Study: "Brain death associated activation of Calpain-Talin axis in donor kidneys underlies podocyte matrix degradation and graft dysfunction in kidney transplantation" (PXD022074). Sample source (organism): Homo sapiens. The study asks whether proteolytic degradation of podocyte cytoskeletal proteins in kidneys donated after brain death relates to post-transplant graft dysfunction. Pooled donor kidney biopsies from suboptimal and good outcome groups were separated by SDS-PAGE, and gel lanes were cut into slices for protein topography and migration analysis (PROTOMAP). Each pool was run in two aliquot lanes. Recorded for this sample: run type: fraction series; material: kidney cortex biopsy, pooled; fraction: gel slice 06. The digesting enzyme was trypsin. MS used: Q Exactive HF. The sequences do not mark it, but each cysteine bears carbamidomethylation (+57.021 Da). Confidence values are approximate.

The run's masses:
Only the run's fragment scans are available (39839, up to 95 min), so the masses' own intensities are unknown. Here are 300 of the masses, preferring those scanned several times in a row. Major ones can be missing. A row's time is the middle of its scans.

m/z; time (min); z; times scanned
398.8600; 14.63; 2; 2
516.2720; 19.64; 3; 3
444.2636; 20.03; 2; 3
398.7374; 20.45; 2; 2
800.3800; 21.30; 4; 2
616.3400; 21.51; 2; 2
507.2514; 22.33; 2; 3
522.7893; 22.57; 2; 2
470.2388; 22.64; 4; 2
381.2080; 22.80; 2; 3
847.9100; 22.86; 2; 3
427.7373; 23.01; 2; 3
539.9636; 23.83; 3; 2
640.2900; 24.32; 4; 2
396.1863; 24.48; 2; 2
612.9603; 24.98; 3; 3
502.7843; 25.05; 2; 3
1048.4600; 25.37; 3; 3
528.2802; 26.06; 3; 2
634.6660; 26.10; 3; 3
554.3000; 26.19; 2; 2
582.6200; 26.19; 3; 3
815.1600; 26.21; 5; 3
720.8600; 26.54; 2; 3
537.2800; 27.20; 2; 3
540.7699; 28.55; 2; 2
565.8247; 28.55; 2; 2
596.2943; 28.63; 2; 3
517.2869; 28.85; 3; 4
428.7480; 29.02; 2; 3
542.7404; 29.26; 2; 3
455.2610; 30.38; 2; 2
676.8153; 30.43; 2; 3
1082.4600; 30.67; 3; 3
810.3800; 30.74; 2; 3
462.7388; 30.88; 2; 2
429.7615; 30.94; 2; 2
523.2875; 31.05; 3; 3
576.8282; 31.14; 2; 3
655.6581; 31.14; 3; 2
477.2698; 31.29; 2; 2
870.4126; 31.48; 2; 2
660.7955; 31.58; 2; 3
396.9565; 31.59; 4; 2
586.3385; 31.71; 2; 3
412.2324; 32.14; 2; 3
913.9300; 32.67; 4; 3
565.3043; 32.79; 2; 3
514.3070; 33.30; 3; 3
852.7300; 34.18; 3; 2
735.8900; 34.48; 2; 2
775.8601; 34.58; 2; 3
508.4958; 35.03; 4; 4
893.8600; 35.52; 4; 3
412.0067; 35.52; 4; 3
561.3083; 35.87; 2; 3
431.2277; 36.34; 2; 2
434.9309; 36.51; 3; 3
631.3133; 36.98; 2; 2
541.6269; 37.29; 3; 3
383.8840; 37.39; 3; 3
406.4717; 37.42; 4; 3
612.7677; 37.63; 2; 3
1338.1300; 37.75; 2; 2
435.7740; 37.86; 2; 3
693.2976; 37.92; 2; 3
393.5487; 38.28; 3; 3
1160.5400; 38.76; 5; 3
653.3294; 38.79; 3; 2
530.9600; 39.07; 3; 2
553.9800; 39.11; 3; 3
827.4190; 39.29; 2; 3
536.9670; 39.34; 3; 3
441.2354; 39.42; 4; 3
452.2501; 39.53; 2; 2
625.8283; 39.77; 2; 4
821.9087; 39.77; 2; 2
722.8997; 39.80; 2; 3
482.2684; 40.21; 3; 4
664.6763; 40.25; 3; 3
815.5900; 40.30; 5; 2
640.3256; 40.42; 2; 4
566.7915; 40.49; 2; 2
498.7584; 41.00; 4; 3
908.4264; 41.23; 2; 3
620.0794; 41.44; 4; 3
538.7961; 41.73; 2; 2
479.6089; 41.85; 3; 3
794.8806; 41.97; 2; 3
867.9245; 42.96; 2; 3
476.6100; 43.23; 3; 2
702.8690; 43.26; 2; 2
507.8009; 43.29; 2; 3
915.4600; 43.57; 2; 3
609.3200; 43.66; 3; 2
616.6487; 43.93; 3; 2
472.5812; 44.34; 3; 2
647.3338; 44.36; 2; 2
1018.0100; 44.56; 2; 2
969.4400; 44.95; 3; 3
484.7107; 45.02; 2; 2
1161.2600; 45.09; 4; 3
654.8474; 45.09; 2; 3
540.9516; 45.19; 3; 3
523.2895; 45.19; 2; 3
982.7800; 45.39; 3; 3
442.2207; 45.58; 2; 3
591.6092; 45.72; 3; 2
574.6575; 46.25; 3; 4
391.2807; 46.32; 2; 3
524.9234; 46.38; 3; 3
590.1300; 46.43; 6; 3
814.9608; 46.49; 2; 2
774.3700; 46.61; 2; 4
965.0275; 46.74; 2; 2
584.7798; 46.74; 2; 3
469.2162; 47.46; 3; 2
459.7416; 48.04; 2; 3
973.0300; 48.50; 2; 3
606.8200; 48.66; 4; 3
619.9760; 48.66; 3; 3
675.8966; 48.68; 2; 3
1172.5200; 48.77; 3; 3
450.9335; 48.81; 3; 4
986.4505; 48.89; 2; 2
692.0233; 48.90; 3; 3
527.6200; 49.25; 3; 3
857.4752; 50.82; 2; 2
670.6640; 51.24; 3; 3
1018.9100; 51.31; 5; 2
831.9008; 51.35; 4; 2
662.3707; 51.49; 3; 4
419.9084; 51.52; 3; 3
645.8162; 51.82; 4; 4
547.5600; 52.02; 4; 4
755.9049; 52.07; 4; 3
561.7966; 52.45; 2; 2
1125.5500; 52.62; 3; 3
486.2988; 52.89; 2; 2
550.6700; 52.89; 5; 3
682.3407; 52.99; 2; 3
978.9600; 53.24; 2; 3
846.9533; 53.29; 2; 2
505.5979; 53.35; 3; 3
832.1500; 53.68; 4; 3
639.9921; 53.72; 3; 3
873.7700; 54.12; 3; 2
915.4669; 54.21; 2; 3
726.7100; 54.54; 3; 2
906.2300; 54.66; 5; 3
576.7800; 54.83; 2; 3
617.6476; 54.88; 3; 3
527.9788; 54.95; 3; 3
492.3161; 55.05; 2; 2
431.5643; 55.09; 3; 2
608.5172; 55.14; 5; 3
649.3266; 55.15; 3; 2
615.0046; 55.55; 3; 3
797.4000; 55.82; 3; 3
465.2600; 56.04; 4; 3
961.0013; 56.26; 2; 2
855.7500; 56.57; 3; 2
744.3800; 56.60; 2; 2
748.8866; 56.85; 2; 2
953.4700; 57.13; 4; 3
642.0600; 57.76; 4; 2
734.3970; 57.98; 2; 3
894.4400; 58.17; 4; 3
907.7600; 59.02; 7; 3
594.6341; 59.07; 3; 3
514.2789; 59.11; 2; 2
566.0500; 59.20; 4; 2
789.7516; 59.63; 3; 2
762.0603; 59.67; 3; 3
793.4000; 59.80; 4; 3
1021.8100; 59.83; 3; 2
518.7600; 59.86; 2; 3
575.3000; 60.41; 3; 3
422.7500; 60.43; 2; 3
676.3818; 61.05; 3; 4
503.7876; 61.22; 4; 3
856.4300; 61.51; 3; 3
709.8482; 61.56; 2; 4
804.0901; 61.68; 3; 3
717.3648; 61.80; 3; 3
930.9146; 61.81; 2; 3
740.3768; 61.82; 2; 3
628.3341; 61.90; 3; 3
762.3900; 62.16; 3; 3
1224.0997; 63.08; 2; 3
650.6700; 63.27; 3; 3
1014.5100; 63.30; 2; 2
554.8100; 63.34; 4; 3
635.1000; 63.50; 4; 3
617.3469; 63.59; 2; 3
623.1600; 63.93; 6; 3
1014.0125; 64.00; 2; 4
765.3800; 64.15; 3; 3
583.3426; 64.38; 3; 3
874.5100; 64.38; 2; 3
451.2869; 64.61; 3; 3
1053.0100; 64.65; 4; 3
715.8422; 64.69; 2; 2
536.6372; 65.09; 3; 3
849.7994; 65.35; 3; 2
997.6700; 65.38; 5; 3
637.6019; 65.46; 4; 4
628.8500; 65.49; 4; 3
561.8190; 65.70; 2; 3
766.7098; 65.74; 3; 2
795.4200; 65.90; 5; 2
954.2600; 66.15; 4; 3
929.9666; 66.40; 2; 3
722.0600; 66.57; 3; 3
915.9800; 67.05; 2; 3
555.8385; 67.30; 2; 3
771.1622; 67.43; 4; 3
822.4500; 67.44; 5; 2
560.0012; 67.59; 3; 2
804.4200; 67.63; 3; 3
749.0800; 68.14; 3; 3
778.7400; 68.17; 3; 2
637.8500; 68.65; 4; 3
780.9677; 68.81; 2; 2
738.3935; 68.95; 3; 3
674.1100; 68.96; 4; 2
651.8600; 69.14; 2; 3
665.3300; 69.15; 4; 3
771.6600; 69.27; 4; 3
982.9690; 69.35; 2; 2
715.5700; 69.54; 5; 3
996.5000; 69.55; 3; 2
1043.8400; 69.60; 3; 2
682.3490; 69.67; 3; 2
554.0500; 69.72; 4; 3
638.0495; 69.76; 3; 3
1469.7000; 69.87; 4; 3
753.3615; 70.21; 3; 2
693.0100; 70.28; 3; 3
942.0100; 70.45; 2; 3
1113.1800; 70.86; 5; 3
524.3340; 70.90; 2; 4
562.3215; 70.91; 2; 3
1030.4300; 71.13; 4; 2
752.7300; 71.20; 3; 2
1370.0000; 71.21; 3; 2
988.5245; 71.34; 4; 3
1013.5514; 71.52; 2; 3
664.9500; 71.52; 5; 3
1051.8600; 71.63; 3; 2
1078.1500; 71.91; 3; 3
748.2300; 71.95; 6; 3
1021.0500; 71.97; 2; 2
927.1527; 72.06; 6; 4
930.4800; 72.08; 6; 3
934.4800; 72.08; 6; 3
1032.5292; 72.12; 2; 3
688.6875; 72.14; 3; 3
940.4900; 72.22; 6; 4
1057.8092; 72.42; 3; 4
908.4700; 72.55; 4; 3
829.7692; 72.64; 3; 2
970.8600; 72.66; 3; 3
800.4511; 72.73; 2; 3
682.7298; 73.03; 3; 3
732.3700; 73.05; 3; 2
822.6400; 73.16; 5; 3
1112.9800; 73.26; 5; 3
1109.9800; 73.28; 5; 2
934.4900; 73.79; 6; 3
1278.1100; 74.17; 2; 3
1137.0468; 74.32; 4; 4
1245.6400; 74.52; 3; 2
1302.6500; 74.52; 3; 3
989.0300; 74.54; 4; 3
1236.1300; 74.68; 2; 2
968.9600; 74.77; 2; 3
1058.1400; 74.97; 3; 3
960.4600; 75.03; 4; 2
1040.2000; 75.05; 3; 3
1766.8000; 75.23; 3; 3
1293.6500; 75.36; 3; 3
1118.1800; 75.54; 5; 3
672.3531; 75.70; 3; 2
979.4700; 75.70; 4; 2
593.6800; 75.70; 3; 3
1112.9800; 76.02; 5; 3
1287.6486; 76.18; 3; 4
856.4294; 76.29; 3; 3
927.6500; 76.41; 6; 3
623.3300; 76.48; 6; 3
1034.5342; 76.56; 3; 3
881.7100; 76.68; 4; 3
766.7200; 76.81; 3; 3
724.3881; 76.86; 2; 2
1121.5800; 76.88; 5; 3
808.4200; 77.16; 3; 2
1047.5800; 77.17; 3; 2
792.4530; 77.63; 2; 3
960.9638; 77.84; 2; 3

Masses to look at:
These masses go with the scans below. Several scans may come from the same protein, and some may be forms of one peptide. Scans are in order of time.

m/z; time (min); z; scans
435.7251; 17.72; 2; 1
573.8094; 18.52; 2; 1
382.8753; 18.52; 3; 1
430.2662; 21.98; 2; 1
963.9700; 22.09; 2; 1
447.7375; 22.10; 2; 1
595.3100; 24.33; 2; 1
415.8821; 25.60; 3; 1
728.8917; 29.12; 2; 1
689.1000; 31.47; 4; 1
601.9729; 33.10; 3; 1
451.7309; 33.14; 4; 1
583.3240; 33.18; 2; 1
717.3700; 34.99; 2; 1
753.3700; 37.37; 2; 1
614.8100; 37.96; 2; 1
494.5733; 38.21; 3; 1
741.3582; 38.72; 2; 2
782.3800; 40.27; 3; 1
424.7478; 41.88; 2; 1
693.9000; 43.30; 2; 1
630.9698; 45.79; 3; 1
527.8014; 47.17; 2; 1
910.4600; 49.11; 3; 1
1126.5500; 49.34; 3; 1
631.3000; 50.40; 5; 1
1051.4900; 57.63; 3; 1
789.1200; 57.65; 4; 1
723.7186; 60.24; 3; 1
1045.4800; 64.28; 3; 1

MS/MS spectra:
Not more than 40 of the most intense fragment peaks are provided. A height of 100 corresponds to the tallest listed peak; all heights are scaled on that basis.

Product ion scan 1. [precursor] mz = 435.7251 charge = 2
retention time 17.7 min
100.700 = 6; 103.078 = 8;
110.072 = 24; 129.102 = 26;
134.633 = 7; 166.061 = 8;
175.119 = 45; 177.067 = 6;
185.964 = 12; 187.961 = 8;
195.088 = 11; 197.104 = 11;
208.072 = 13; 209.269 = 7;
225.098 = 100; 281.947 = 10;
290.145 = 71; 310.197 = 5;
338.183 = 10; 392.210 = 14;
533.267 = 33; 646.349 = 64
Top hit: SHLKDDR (99%)
From: Cingulin-like protein 1 (CGNL1, Q0VF96)
What each peak is: 175.12 y1; 290.15 y2; 533.27 y4; 646.35 y5; 392.21 y6^2; 225.10 b2; 338.18 b3; 197.10 a2; 110.07 immonium H

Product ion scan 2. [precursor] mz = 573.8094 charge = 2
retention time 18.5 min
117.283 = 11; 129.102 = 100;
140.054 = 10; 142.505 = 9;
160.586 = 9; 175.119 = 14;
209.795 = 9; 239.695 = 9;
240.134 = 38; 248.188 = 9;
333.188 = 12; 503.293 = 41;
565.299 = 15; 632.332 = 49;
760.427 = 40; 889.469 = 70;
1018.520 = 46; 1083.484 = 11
Top hit: KEEKEAVSAR (99%)
From: Cingulin-like protein 1 (CGNL1, Q0VF96)
What each peak is: 175.12 y1; 333.19 y3; 503.29 y5; 632.33 y6; 760.43 y7; 889.47 y8; 1018.52 y9; 240.13 b2-18; 565.30 precursor-17^2

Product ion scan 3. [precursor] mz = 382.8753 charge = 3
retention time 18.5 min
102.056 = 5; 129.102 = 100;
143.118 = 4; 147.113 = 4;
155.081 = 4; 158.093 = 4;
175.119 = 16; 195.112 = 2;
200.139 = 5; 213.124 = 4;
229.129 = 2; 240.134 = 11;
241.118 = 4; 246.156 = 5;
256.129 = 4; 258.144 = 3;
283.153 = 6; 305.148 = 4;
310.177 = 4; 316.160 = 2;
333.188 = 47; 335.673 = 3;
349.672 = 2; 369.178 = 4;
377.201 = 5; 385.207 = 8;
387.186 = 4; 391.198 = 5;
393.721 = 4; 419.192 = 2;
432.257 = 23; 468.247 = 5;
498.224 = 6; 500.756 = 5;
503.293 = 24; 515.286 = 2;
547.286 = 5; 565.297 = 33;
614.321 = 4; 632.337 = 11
The same neutral mass as scan 2, at another charge and at about the same time. Recurring here: scan 2's y1, y3, y5 and y6.
Top hit: KEEKEAVSAR (99%)
From: Cingulin-like protein 1 (CGNL1, Q0VF96)
What each peak is: 175.12 y1; 246.16 y2; 333.19 y3; 432.26 y4; 503.29 y5; 632.34 y6; 258.14 b2; 387.19 b3; 515.29 b4; 158.09 y1-17; 229.13 y2-17; 316.16 y3-17; 614.32 y6-18; 500.76 y9-18^2; 240.13 b2-18; 241.12 b2-17; 369.18 b3-18; 349.67 b6-17^2; 377.20 precursor-17^3; 102.06 immonium E

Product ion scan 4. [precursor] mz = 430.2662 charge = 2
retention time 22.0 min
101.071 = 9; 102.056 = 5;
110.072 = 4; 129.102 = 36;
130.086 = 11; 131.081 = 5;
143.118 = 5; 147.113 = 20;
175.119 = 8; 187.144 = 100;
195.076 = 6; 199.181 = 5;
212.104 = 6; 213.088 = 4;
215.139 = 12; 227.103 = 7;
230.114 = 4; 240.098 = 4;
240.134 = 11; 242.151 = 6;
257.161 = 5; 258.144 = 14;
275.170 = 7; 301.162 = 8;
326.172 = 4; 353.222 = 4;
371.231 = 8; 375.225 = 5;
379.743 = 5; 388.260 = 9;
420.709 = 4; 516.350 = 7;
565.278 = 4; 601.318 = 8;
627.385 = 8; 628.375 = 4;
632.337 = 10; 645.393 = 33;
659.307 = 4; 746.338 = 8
Top hit: TIEKLQK (99%)
From: Cingulin-like protein 1 (CGNL1, Q0VF96)
What each peak is: 147.11 y1; 275.17 y2; 388.26 y3; 516.35 y4; 645.39 y5; 379.74 y6^2; 215.14 b2; 129.10 y1-18; 130.09 y1-17; 257.16 y2-18; 258.14 y2-17; 371.23 y3-17; 627.39 y5-18; 326.17 b3-18; 187.14 a2; 242.15 internal LQ; 101.07 immonium Q; 102.06 immonium E

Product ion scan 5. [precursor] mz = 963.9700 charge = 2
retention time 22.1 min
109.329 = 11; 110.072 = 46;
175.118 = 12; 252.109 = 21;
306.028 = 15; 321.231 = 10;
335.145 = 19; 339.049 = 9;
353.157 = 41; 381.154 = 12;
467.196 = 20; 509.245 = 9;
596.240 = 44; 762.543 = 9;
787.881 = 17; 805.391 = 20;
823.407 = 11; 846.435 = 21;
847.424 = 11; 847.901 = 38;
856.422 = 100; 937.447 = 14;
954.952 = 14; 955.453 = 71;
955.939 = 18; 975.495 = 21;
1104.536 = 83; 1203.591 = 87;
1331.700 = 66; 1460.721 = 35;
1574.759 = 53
Top hit: SQHNEKVEENSTLQQR (99%)
From: Cingulin-like protein 1 (CGNL1, Q0VF96)
What each peak is: 175.12 y1; 846.44 y7; 975.50 y8; 1104.54 y9; 1203.59 y10; 1331.70 y11; 1460.72 y12; 1574.76 y13; 787.88 y13^2; 856.42 y14^2; 353.16 b3; 467.20 b4; 596.24 b5; 823.41 b7; 847.42 y14-18^2; 847.90 y14-17^2; 335.15 b3-18; 805.39 b7-18; 954.95 precursor-18^2; 955.45 precursor-17^2; 252.11 internal HN; 509.25 internal HNEK; 110.07 immonium H

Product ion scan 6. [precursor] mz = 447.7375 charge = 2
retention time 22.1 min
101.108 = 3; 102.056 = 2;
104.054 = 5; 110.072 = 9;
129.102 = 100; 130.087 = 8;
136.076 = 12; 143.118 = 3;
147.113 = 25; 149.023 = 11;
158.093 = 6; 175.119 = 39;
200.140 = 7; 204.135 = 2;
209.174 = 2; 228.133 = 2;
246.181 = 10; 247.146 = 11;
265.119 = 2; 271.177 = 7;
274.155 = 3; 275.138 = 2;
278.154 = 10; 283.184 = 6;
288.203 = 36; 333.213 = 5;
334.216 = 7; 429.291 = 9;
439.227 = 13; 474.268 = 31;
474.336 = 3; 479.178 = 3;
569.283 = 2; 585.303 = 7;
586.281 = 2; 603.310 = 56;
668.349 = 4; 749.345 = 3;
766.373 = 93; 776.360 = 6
Top hit: KYEGEIR (99%)
From: Cingulin-like protein 1 (CGNL1, Q0VF96)
What each peak is: 175.12 y1; 288.20 y2; 474.27 y4; 603.31 y5; 766.37 y6; 158.09 y1-17; 271.18 y2-17; 585.30 y5-18; 586.28 y5-17; 749.35 y6-17; 274.16 b2-18; 275.14 b2-17; 101.11 a1; 439.23 precursor-17^2; 479.18 internal YEGE; 102.06 immonium E; 136.08 immonium Y

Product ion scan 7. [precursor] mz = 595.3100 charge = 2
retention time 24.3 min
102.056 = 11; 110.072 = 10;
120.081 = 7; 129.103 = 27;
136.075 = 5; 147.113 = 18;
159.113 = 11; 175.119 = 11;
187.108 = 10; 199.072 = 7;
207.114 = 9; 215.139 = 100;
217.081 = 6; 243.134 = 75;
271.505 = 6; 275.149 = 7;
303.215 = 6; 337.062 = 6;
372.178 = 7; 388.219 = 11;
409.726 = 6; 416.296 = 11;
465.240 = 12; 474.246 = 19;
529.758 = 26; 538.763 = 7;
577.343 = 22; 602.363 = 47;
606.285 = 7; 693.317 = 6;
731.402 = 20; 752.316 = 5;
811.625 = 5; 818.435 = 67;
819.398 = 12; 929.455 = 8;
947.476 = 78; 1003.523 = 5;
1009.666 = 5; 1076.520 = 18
Top hit: LEESEGELRK (90%)
From: Cingulin-like protein 1 (CGNL1, Q0VF96)
What each peak is: 147.11 y1; 303.22 y2; 416.30 y3; 602.36 y5; 731.40 y6; 818.44 y7; 409.73 y7^2; 947.48 y8; 474.25 y8^2; 1076.52 y9; 538.76 y9^2; 243.13 b2; 372.18 b3; 129.10 y1-18; 929.46 y8-18; 465.24 y8-18^2; 529.76 y9-18^2; 215.14 a2; 199.07 internal ES-18; 217.08 internal ES; 102.06 immonium E

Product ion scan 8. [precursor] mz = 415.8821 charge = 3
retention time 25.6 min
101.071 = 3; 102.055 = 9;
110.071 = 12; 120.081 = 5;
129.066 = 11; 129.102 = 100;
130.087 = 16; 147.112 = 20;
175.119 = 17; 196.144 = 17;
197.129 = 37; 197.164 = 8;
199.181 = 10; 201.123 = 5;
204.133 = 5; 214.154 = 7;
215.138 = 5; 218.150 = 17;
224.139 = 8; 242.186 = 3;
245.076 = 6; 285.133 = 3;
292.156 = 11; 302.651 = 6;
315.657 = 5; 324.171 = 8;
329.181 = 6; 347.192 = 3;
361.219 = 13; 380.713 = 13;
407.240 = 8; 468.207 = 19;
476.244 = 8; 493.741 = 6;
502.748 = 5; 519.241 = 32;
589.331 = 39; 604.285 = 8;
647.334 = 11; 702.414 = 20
Top hit: QIEDLKGDEAK (99%)
From: Cingulin-like protein 1 (CGNL1, Q0VF96)
What each peak is: 147.11 y1; 218.15 y2; 347.19 y3; 519.24 y5; 647.33 y6; 324.17 y6^2; 380.71 y7^2; 502.75 y9^2; 129.10 y1-18; 130.09 y1-17; 201.12 y2-17; 329.18 y3-18; 315.66 y6-17^2; 493.74 y9-18^2; 224.14 b2-18; 468.21 b4-18; 101.07 a1; 214.15 a2; 102.06 immonium E

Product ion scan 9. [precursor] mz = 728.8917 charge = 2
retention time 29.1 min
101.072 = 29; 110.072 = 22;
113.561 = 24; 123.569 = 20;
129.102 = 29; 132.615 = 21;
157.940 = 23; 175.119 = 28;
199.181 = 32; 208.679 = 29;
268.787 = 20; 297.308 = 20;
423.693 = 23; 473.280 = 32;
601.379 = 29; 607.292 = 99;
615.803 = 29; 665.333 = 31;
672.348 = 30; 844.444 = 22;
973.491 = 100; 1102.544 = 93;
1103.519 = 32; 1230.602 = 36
Top hit: LLQEENEKLQGR (99%)
From: Cingulin-like protein 1 (CGNL1, Q0VF96)
What each peak is: 175.12 y1; 473.28 y4; 601.38 y5; 973.49 y8; 1102.54 y9; 1230.60 y10; 615.80 y10^2; 672.35 y11^2; 607.29 y10-17^2; 199.18 a2; 101.07 immonium Q

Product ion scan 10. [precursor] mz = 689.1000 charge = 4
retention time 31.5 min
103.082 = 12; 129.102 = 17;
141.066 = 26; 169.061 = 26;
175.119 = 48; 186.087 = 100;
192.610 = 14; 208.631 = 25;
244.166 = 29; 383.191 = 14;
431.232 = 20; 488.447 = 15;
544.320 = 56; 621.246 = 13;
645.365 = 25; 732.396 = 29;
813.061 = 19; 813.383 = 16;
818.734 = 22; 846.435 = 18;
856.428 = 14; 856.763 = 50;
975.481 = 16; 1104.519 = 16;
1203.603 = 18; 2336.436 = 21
Top hit: ANLEELRSQHNEKVEENSTLQQR with an M+1 precursor (95%)
From: Cingulin-like protein 1 (CGNL1, Q0VF96)
What each peak is: 175.12 y1; 431.23 y3; 544.32 y4; 645.37 y5; 732.40 y6; 846.44 y7; 975.48 y8; 1104.52 y9; 1203.60 y10; 856.43 y14^2; 818.73 y20^3; 186.09 b2; 169.06 b2-17

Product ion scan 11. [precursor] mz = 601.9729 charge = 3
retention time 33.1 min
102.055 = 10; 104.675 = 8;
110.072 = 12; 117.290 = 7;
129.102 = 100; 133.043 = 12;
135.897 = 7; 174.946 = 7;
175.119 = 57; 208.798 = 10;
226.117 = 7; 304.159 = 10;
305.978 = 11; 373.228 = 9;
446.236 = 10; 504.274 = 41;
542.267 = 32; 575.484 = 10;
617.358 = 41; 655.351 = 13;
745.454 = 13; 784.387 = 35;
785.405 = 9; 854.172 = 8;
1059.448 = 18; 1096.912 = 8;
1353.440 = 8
Top hit: AARQDLECDKISLER (99%)
From: Cingulin-like protein 1 (CGNL1, Q0VF96)
What each peak is: 175.12 y1; 304.16 y2; 504.27 y4; 617.36 y5; 745.45 y6; 373.23 y6^2; 542.27 b5; 655.35 b6; 784.39 b7; 1059.45 b9; 102.06 immonium E; 133.04 immonium C(cam)

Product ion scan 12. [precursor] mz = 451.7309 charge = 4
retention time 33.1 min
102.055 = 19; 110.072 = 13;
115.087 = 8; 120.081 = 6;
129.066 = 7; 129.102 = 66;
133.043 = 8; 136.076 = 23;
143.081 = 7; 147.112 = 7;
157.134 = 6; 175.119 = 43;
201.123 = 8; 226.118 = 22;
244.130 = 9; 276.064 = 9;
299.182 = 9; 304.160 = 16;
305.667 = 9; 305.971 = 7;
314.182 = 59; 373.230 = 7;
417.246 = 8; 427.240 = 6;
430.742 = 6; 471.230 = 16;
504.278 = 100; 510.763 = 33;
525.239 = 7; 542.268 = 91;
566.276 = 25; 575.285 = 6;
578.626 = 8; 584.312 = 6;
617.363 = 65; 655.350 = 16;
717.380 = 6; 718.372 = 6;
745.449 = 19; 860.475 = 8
The same neutral mass as scan 11, at another charge and at about the same time. Recurring here: that scan's b5, b6, y1, y2, y4, y5, y6 and y6^2.
Top hit: AARQDLECDKISLER (99%)
From: Cingulin-like protein 1 (CGNL1, Q0VF96)
What each peak is: 175.12 y1; 304.16 y2; 417.25 y3; 504.28 y4; 617.36 y5; 745.45 y6; 373.23 y6^2; 860.48 y7; 430.74 y7^2; 510.76 y8^2; 575.29 y9^2; 143.08 b2; 299.18 b3; 427.24 b4; 542.27 b5; 655.35 b6; 244.13 y4-17^2; 566.28 y9-18^2; 525.24 b5-17; 115.09 a2; 201.12 internal IS; 276.06 internal CD; 471.23 internal ARQD; 102.06 immonium E; 133.04 immonium C(cam)

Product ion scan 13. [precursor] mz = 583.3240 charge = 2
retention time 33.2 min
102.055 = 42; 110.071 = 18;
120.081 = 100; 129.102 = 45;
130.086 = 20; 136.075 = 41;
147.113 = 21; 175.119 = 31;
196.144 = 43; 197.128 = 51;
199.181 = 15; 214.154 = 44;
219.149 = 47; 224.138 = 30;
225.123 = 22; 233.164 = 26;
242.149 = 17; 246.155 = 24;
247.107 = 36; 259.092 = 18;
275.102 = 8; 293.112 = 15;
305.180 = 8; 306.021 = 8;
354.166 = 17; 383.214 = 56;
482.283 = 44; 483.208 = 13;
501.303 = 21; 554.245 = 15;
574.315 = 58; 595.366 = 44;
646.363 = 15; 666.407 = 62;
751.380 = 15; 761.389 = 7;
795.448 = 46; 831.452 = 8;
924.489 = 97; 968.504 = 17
Top hit: QLEEALVHAR (90%)
From: Cingulin-like protein 1 (CGNL1, Q0VF96)
What each peak is: 175.12 y1; 246.16 y2; 383.21 y3; 482.28 y4; 595.37 y5; 666.41 y6; 795.45 y7; 924.49 y8; 242.15 b2; 224.14 b2-18; 225.12 b2-17; 354.17 b3-17; 483.21 b4-17; 554.25 b5-17; 214.15 a2; 574.32 precursor-18^2; 259.09 internal EE; 102.06 immonium E; 110.07 immonium H

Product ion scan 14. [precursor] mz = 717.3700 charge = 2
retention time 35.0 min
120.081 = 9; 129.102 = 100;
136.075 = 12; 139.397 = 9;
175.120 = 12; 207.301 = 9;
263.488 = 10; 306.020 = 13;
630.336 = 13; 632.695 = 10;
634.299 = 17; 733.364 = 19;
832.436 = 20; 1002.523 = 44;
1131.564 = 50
Top hit: SSKEGLVVQMEAR (90%)
From: Cingulin-like protein 1 (CGNL1, Q0VF96)
What each peak is: 175.12 y1; 634.30 y5; 733.36 y6; 832.44 y7; 1002.52 y9; 1131.56 y10; 630.34 y11^2

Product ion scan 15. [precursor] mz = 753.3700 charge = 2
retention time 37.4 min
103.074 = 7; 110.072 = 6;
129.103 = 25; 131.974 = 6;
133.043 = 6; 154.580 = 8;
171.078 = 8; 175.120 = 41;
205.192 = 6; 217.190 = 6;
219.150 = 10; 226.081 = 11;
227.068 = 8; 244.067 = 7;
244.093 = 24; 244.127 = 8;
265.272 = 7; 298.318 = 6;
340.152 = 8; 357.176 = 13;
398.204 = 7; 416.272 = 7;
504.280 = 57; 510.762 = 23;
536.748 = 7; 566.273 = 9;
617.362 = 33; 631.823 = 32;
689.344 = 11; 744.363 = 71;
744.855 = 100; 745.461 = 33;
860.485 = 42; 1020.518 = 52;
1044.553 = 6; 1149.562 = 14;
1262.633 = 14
Compared with scan 12, this peptide measures about 298.17 Da lighter. Recurring here: that scan's y1, y4, y5, y6, y7 and y8^2. Moved by the same mass: that scan's b5 to 244.09 (b2 here), b6 to 357.18 (b3 here).
Top hit: QDLECDKISLER (99%)
From: Cingulin-like protein 1 (CGNL1, Q0VF96) (or a close relative)
What each peak is: 175.12 y1; 504.28 y4; 617.36 y5; 745.46 y6; 860.49 y7; 1020.52 y8; 510.76 y8^2; 1149.56 y9; 1262.63 y10; 631.82 y10^2; 689.34 y11^2; 244.09 b2; 357.18 b3; 566.27 y9-18^2; 226.08 b2-18; 227.07 b2-17; 340.15 b3-17; 744.36 precursor-18^2; 744.86 precursor-17^2; 133.04 immonium C(cam)

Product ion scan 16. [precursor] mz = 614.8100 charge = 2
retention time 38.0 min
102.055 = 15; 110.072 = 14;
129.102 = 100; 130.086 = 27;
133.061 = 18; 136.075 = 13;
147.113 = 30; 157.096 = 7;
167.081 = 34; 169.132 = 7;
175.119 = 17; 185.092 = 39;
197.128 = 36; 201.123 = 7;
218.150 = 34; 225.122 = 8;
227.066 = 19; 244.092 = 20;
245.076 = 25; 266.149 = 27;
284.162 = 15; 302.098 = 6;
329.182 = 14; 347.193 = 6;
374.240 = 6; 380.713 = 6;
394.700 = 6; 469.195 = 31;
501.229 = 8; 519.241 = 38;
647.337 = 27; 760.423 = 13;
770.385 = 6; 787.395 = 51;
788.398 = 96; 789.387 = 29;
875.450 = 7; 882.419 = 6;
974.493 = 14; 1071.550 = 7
Compared with scan 8, this peptide measures about 17.02 Da lighter. Shared peaks include scan 8's y1, y2, y3, y5, y6 and y7^2.
Top hit: [-17.0265]-QIEDLKGDEAK (90%)
From: Cingulin-like protein 1 (CGNL1, Q0VF96)
What each peak is: 147.11 y1; 218.15 y2; 347.19 y3; 519.24 y5; 647.34 y6; 760.42 y7; 380.71 y7^2; 875.45 y8; 225.12 b2; 469.20 b4; 882.42 b8; 129.10 y1-18; 130.09 y1-17; 201.12 y2-17; 329.18 y3-18; 501.23 y5-18; 197.13 a2; 302.10 internal GDE; 102.06 immonium E

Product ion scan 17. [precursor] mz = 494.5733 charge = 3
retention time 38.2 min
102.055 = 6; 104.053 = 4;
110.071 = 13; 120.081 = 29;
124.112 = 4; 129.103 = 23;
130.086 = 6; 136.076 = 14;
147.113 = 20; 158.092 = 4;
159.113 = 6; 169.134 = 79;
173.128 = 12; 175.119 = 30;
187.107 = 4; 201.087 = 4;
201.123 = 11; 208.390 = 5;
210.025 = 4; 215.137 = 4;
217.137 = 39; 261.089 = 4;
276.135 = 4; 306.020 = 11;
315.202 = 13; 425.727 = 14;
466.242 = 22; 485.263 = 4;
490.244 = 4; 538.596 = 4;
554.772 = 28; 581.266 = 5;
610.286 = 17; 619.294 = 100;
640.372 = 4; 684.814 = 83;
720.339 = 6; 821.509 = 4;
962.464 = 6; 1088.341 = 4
Top hit: LMEEELRDYQR (99%)
From: Cingulin-like protein 1 (CGNL1, Q0VF96)
What each peak is: 175.12 y1; 466.24 y3; 581.27 y4; 425.73 y6^2; 490.24 y7^2; 554.77 y8^2; 619.29 y9^2; 684.81 y10^2; 158.09 y1-17; 720.34 y5-17; 962.46 y7-17; 610.29 y9-18^2; 217.14 a2; 261.09 internal ME; 102.06 immonium E; 104.05 immonium M; 136.08 immonium Y

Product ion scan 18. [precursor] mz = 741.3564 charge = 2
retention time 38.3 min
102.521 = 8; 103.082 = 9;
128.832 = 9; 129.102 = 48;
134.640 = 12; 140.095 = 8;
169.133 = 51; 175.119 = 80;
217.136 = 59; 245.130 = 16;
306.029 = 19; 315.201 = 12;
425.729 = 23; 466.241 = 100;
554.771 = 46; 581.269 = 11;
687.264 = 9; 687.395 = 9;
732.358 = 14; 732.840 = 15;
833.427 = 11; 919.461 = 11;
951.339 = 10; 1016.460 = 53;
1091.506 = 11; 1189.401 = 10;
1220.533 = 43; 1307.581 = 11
Same neutral mass as scan 17, in a different charge state and at about the same time. Recurring here: scan 17's y1, y3, y4, y6^2 and y8^2.
Top hit: LMEEELRDYQR (99%)
From: Cingulin-like protein 1 (CGNL1, Q0VF96)
What each peak is: 175.12 y1; 466.24 y3; 581.27 y4; 425.73 y6^2; 554.77 y8^2; 245.13 b2; 1016.46 b8; 1307.58 b10; 833.43 y6-17; 1091.51 y8-17; 1220.53 y9-17; 217.14 a2; 732.36 precursor-18^2; 732.84 precursor-17^2

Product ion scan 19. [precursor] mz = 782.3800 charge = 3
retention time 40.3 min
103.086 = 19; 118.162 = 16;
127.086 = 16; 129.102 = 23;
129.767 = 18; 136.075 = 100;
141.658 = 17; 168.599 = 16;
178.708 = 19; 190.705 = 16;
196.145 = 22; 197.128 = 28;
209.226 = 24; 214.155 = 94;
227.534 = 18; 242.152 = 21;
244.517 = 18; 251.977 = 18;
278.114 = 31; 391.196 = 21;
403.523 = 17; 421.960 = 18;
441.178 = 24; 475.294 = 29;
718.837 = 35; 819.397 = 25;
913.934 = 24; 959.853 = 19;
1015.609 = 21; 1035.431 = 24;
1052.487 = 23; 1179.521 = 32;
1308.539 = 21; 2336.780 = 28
Top hit: QILYNYLKEGSTDNDDATKR with an M+1 precursor (70%); QILYN[+0.9840]YLKEGSTDNDDATKR (20%)
Deamidation and a 13C precursor both add about 1 Da.
From: Cingulin-like protein 1 (CGNL1, Q0VF96)
What each peak is (top candidate): 475.29 y4; 819.40 y7; 1179.52 y11; 718.84 y13^2; 913.93 y16^2; 242.15 b2; 214.16 a2; 278.11 internal YN; 391.20 internal LYN; 441.18 internal YNY; 136.08 immonium Y

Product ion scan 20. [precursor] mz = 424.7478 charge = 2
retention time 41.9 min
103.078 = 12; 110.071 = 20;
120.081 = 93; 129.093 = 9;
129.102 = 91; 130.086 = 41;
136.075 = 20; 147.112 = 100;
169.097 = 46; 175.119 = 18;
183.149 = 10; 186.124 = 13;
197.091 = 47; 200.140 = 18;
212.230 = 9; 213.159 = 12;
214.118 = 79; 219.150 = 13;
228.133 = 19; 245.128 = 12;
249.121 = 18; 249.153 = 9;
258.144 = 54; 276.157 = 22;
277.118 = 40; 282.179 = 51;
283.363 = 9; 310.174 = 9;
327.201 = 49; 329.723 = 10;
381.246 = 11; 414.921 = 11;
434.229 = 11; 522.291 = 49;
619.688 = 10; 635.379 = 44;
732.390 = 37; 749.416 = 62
Top hit: VNLVFEK (99%)
From: Cingulin-like protein 1 (CGNL1, Q0VF96)
What each peak is: 147.11 y1; 276.16 y2; 522.29 y4; 635.38 y5; 749.42 y6; 214.12 b2; 327.20 b3; 129.10 y1-18; 130.09 y1-17; 258.14 y2-18; 732.39 y6-17; 197.09 b2-17; 310.17 b3-17; 186.12 a2; 200.14 internal NL-28; 213.16 internal LV; 228.13 internal NL; 249.12 internal FE-28; 277.12 internal FE; 120.08 immonium F

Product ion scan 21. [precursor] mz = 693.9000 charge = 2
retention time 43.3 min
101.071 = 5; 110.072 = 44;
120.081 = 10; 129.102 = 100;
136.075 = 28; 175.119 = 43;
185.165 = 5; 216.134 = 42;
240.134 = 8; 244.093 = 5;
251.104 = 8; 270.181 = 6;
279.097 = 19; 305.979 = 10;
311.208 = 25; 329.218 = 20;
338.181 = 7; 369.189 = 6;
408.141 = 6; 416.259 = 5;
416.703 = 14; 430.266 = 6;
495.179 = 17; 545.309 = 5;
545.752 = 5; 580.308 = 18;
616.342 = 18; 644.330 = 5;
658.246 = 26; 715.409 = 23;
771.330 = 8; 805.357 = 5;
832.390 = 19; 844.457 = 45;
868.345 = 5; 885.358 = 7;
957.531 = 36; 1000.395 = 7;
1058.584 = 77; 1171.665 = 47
Top hit: SKLTIEVAELQR (99%)
From: Cingulin-like protein 1 (CGNL1, Q0VF96)
What each peak is: 175.12 y1; 416.26 y3; 545.31 y4; 616.34 y5; 715.41 y6; 844.46 y7; 957.53 y8; 1058.58 y9; 1171.67 y10; 216.13 b2; 329.22 b3; 430.27 b4; 311.21 b3-18; 101.07 immonium Q

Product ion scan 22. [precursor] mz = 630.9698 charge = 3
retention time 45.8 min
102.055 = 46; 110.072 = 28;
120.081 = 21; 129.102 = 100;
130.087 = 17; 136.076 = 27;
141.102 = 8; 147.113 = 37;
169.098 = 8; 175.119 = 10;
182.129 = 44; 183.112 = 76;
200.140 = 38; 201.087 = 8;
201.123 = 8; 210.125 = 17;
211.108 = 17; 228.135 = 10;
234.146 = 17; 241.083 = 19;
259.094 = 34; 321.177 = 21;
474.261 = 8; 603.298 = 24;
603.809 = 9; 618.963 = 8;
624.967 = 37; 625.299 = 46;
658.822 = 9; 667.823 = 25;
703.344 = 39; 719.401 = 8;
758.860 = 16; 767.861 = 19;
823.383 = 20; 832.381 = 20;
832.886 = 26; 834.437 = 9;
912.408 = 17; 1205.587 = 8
Top hit: QVEEAEEEIDRLESSK (99%)
From: Cingulin-like protein 1 (CGNL1, Q0VF96)
What each peak is: 147.11 y1; 234.15 y2; 321.18 y3; 719.40 y6; 834.44 y7; 474.26 y8^2; 1205.59 y10; 603.30 y10^2; 667.82 y11^2; 703.34 y12^2; 767.86 y13^2; 832.38 y14^2; 228.14 b2; 129.10 y1-18; 130.09 y1-17; 658.82 y11-18^2; 758.86 y13-18^2; 823.38 y14-18^2; 210.13 b2-18; 211.11 b2-17; 200.14 a2; 624.97 precursor-18^3; 625.30 precursor-17^3; 201.09 internal EA; 241.08 internal EE-18; 259.09 internal EE; 102.06 immonium E; 832.89 y14^2 iso1

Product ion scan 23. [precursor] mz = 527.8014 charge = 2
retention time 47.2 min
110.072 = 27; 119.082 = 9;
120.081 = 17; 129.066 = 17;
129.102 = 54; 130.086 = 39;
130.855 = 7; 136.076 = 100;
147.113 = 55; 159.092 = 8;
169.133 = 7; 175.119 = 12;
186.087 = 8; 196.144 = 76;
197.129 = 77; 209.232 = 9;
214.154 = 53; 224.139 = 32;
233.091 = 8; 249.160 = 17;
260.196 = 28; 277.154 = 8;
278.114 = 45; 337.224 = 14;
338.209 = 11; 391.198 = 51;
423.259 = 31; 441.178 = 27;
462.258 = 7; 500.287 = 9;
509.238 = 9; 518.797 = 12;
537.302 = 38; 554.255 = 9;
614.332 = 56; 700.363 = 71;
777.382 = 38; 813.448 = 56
Top hit: QILYNYLK (99%)
From: Cingulin-like protein 1 (CGNL1, Q0VF96)
What each peak is: 147.11 y1; 260.20 y2; 423.26 y3; 537.30 y4; 700.36 y5; 813.45 y6; 129.10 y1-18; 130.09 y1-17; 224.14 b2-18; 337.22 b3-18; 338.21 b3-17; 500.29 b4-18; 614.33 b5-18; 214.15 a2; 518.80 precursor-18^2; 249.16 internal LY-28; 277.15 internal LY; 278.11 internal YN; 391.20 internal LYN; 441.18 internal YNY; 136.08 immonium Y

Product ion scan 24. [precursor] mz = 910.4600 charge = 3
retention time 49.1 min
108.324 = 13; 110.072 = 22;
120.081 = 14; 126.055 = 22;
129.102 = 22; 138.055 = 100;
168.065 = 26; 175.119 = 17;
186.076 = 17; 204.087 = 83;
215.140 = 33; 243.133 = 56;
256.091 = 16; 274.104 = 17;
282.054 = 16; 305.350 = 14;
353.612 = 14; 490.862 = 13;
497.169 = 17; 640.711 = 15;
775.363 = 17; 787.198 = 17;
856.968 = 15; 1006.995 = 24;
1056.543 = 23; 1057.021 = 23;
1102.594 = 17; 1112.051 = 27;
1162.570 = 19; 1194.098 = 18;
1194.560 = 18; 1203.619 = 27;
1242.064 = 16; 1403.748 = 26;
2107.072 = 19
Top hit: ELVM[+15.9949]QVDDEHLSLTDQKDQLSLR with an M+1 precursor (85%)
From: Cingulin-like protein 1 (CGNL1, Q0VF96)
What each peak is: 175.12 y1; 1102.59 y9; 1203.62 y10; 1403.75 y12; 1007.00 y17^2; 1056.54 y18^2; 1194.10 y20^2; 243.13 b2; 1112.05 y19-17^2; 215.14 a2; 110.07 immonium H

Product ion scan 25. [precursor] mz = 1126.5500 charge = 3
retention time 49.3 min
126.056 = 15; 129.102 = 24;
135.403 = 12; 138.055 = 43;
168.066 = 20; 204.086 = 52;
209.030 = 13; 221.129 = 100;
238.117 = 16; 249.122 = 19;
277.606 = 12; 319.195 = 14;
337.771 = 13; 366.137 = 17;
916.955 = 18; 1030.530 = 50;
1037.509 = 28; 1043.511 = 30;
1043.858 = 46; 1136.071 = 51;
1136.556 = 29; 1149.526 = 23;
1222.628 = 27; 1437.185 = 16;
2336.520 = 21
Top hit: TFPSASNTQATPDLLKGQQELTQQTNEETAK with an M+1 precursor (40%); TFPSASN[+0.9840]TQATPDLLKGQQELTQQTNEETAK (15%)
From: Cingulin-like protein 1 (CGNL1, Q0VF96), if the peptide is right
What each peak is (top candidate): 319.20 y3; 1149.53 y10; 916.96 y16^2; 1136.07 y20^2; 1437.19 y26^2; 1043.51 y29^3; 249.12 b2; 129.10 y1-18; 221.13 a2

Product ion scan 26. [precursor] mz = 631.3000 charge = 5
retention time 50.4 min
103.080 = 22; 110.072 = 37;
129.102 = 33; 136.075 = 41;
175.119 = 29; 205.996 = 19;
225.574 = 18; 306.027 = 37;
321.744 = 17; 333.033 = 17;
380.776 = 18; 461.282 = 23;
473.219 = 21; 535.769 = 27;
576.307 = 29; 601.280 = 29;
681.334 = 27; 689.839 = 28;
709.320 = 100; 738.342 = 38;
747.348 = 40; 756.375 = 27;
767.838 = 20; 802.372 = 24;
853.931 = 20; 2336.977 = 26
Top hit: EQHQTEIRDLQDQLSEMHDELDSAKR with an M+1 precursor (85%)
From: Cingulin-like protein 1 (CGNL1, Q0VF96)
What each peak is: 175.12 y1; 461.28 y4; 576.31 y5; 535.77 y9^2; 601.28 y10^2; 709.32 y12^2; 473.22 y12^3; 689.84 b11^2; 747.35 b12^2; 681.33 b11-17^2; 738.34 b12-18^2; 802.37 b13-18^2; 110.07 immonium H

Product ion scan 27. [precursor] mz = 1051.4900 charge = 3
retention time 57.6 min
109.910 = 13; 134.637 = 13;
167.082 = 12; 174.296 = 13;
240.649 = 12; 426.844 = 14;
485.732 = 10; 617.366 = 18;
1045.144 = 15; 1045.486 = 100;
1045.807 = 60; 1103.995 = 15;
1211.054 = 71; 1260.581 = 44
Top hit: QMEDKVSQLEMELEEERNNSDLLSER with an M+1 precursor (55%)
From: Cingulin-like protein 1 (CGNL1, Q0VF96), if the peptide is right
What each peak is: 617.37 y5; 1211.05 y20^2; 1260.58 y21^2; 1045.14 precursor-18^3; 1045.49 precursor-17^3

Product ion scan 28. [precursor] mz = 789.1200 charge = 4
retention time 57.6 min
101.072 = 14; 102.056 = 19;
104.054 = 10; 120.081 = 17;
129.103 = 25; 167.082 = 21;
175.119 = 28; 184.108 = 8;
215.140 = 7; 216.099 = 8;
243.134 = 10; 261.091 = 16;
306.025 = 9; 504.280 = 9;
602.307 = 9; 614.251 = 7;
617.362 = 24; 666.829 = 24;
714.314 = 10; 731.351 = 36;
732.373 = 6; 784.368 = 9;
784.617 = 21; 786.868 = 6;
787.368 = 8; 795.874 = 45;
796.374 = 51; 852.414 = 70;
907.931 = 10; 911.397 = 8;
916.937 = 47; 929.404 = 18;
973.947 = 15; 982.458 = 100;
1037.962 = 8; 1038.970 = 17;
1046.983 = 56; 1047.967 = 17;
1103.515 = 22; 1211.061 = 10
Top hit: Q[+0.9840]MEDKVSQLEMELEEERNNSDLLSER with an M+1 precursor (85%)
From: Cingulin-like protein 1 (CGNL1, Q0VF96)
What each peak is: 175.12 y1; 504.28 y4; 617.36 y5; 602.31 y10^2; 666.83 y11^2; 731.35 y12^2; 795.87 y13^2; 852.41 y14^2; 916.94 y15^2; 982.46 y16^2; 1046.98 y17^2; 1103.52 y18^2; 1211.06 y20^2; 261.09 b2; 786.87 y13-18^2; 787.37 y13-17^2; 907.93 y15-18^2; 973.95 y16-17^2; 1037.96 y17-18^2; 714.31 b6-18; 929.40 b8-18; 102.06 a1; 784.37 precursor-18^4; 784.62 precursor-17^4; 215.14 internal LE-28; 216.10 internal SQ; 243.13 internal LE; 101.07 immonium Q; 104.05 immonium M; 796.37 y13^2 iso1

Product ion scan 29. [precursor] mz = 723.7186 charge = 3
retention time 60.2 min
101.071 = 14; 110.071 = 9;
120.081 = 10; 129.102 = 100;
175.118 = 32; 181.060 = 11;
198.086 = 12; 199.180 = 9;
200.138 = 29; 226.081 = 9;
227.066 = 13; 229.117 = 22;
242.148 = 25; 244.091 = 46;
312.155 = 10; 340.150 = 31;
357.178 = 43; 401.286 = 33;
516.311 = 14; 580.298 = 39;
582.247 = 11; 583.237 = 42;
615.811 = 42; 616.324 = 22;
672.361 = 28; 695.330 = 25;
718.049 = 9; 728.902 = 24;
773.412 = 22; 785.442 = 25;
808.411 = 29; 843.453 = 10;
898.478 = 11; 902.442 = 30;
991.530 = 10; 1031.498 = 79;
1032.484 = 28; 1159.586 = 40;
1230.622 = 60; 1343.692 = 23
Top hit: QDLQDLLIAKEEQEDLLR (99%)
From: Cingulin-like protein 1 (CGNL1, Q0VF96)
What each peak is: 175.12 y1; 401.29 y3; 516.31 y4; 773.41 y6; 902.44 y7; 1031.50 y8; 1159.59 y9; 580.30 y9^2; 1230.62 y10; 615.81 y10^2; 1343.69 y11; 672.36 y11^2; 728.90 y12^2; 785.44 y13^2; 244.09 b2; 357.18 b3; 898.48 y15-17^2; 226.08 b2-18; 227.07 b2-17; 340.15 b3-17; 582.25 b5-18; 583.24 b5-17; 695.33 b6-18; 808.41 b7-18; 101.07 a1; 718.05 precursor-17^3; 200.14 internal AK; 229.12 internal DL; 242.15 internal LQ

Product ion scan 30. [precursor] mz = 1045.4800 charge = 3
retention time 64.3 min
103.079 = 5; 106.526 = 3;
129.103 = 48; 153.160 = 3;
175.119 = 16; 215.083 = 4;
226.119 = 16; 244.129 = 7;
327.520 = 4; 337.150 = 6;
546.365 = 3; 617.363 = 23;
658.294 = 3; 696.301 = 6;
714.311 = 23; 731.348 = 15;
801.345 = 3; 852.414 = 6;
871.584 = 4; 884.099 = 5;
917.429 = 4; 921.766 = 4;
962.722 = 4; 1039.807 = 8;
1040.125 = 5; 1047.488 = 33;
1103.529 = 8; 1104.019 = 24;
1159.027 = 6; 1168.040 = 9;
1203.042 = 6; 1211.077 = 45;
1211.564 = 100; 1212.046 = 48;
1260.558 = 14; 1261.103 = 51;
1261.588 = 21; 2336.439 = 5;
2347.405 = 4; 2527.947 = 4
Top hit: [-17.0265]-QMEDKVSQLEMELEEERNNSDLLSER (90%)
From: Cingulin-like protein 1 (CGNL1, Q0VF96)
What each peak is: 175.12 y1; 617.36 y5; 1047.49 y9; 731.35 y12^2; 852.41 y14^2; 1103.53 y18^2; 1211.08 y20^2; 714.31 b6; 801.35 b7; 244.13 y4-17^2; 1159.03 y19-17^2; 696.30 b6-18; 215.08 a2; 1039.81 precursor-17^3

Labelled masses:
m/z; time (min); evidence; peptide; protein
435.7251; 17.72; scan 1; SHLKDDR; CGNL1
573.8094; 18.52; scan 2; KEEKEAVSAR; CGNL1
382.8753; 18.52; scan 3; KEEKEAVSAR; CGNL1
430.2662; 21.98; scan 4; TIEKLQK; CGNL1
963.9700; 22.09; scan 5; SQHNEKVEENSTLQQR; CGNL1
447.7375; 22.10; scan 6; KYEGEIR; CGNL1
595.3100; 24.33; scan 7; LEESEGELRK; CGNL1
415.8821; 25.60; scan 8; QIEDLKGDEAK; CGNL1
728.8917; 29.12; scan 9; LLQEENEKLQGR; CGNL1
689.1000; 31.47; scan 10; ANLEELRSQHNEKVEENSTLQQR with an M+1 precursor; CGNL1
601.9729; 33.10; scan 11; AARQDLECDKISLER; CGNL1
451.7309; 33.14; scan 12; AARQDLECDKISLER; CGNL1
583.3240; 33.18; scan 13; QLEEALVHAR; CGNL1
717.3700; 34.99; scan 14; SSKEGLVVQMEAR; CGNL1
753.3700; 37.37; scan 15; QDLECDKISLER; CGNL1 (or a close relative)
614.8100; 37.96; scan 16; [-17.0265]-QIEDLKGDEAK; CGNL1
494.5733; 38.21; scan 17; LMEEELRDYQR; CGNL1
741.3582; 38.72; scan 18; LMEEELRDYQR; CGNL1
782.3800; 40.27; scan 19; QILYNYLKEGSTDNDDATKR with an M+1 precursor (uncertain); CGNL1
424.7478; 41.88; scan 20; VNLVFEK; CGNL1
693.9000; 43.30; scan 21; SKLTIEVAELQR; CGNL1
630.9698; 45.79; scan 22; QVEEAEEEIDRLESSK; CGNL1
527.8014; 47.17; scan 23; QILYNYLK; CGNL1
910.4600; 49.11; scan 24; ELVM[+15.9949]QVDDEHLSLTDQKDQLSLR with an M+1 precursor; CGNL1
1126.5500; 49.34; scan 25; TFPSASNTQATPDLLKGQQELTQQTNEETAK with an M+1 precursor (only a guess); CGNL1, if the peptide is right
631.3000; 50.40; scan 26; EQHQTEIRDLQDQLSEMHDELDSAKR with an M+1 precursor; CGNL1
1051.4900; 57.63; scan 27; QMEDKVSQLEMELEEERNNSDLLSER with an M+1 precursor (uncertain); CGNL1, if the peptide is right
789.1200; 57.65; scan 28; Q[+0.9840]MEDKVSQLEMELEEERNNSDLLSER with an M+1 precursor; CGNL1
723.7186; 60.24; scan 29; QDLQDLLIAKEEQEDLLR; CGNL1
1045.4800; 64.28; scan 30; [-17.0265]-QMEDKVSQLEMELEEERNNSDLLSER; CGNL1

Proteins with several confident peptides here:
- Scans 1, 2, 3, 4, 5, 6, 7, 8, 9, 10, 11, 12, 13, 14, 15, 16, 17, 18, 19, 20, 21, 22, 23, 24, 26, 28, 29 and 30: 23 peptides of Cingulin-like protein 1 (CGNL1, Q0VF96). These scans cover residues 557-576, 578-584, 617-628, 649-681, 694-719, 737-754, 826-837, 851-861, 868-894, 949-955, 1016-1026, 1053-1059, 1065-1090, 1110-1124, 1142-1154, 1185-1207 and 1214-1229 of its 1302 residues. 1 of the peptides could also come from a close relative. Scans 25 and 27 may belong here too.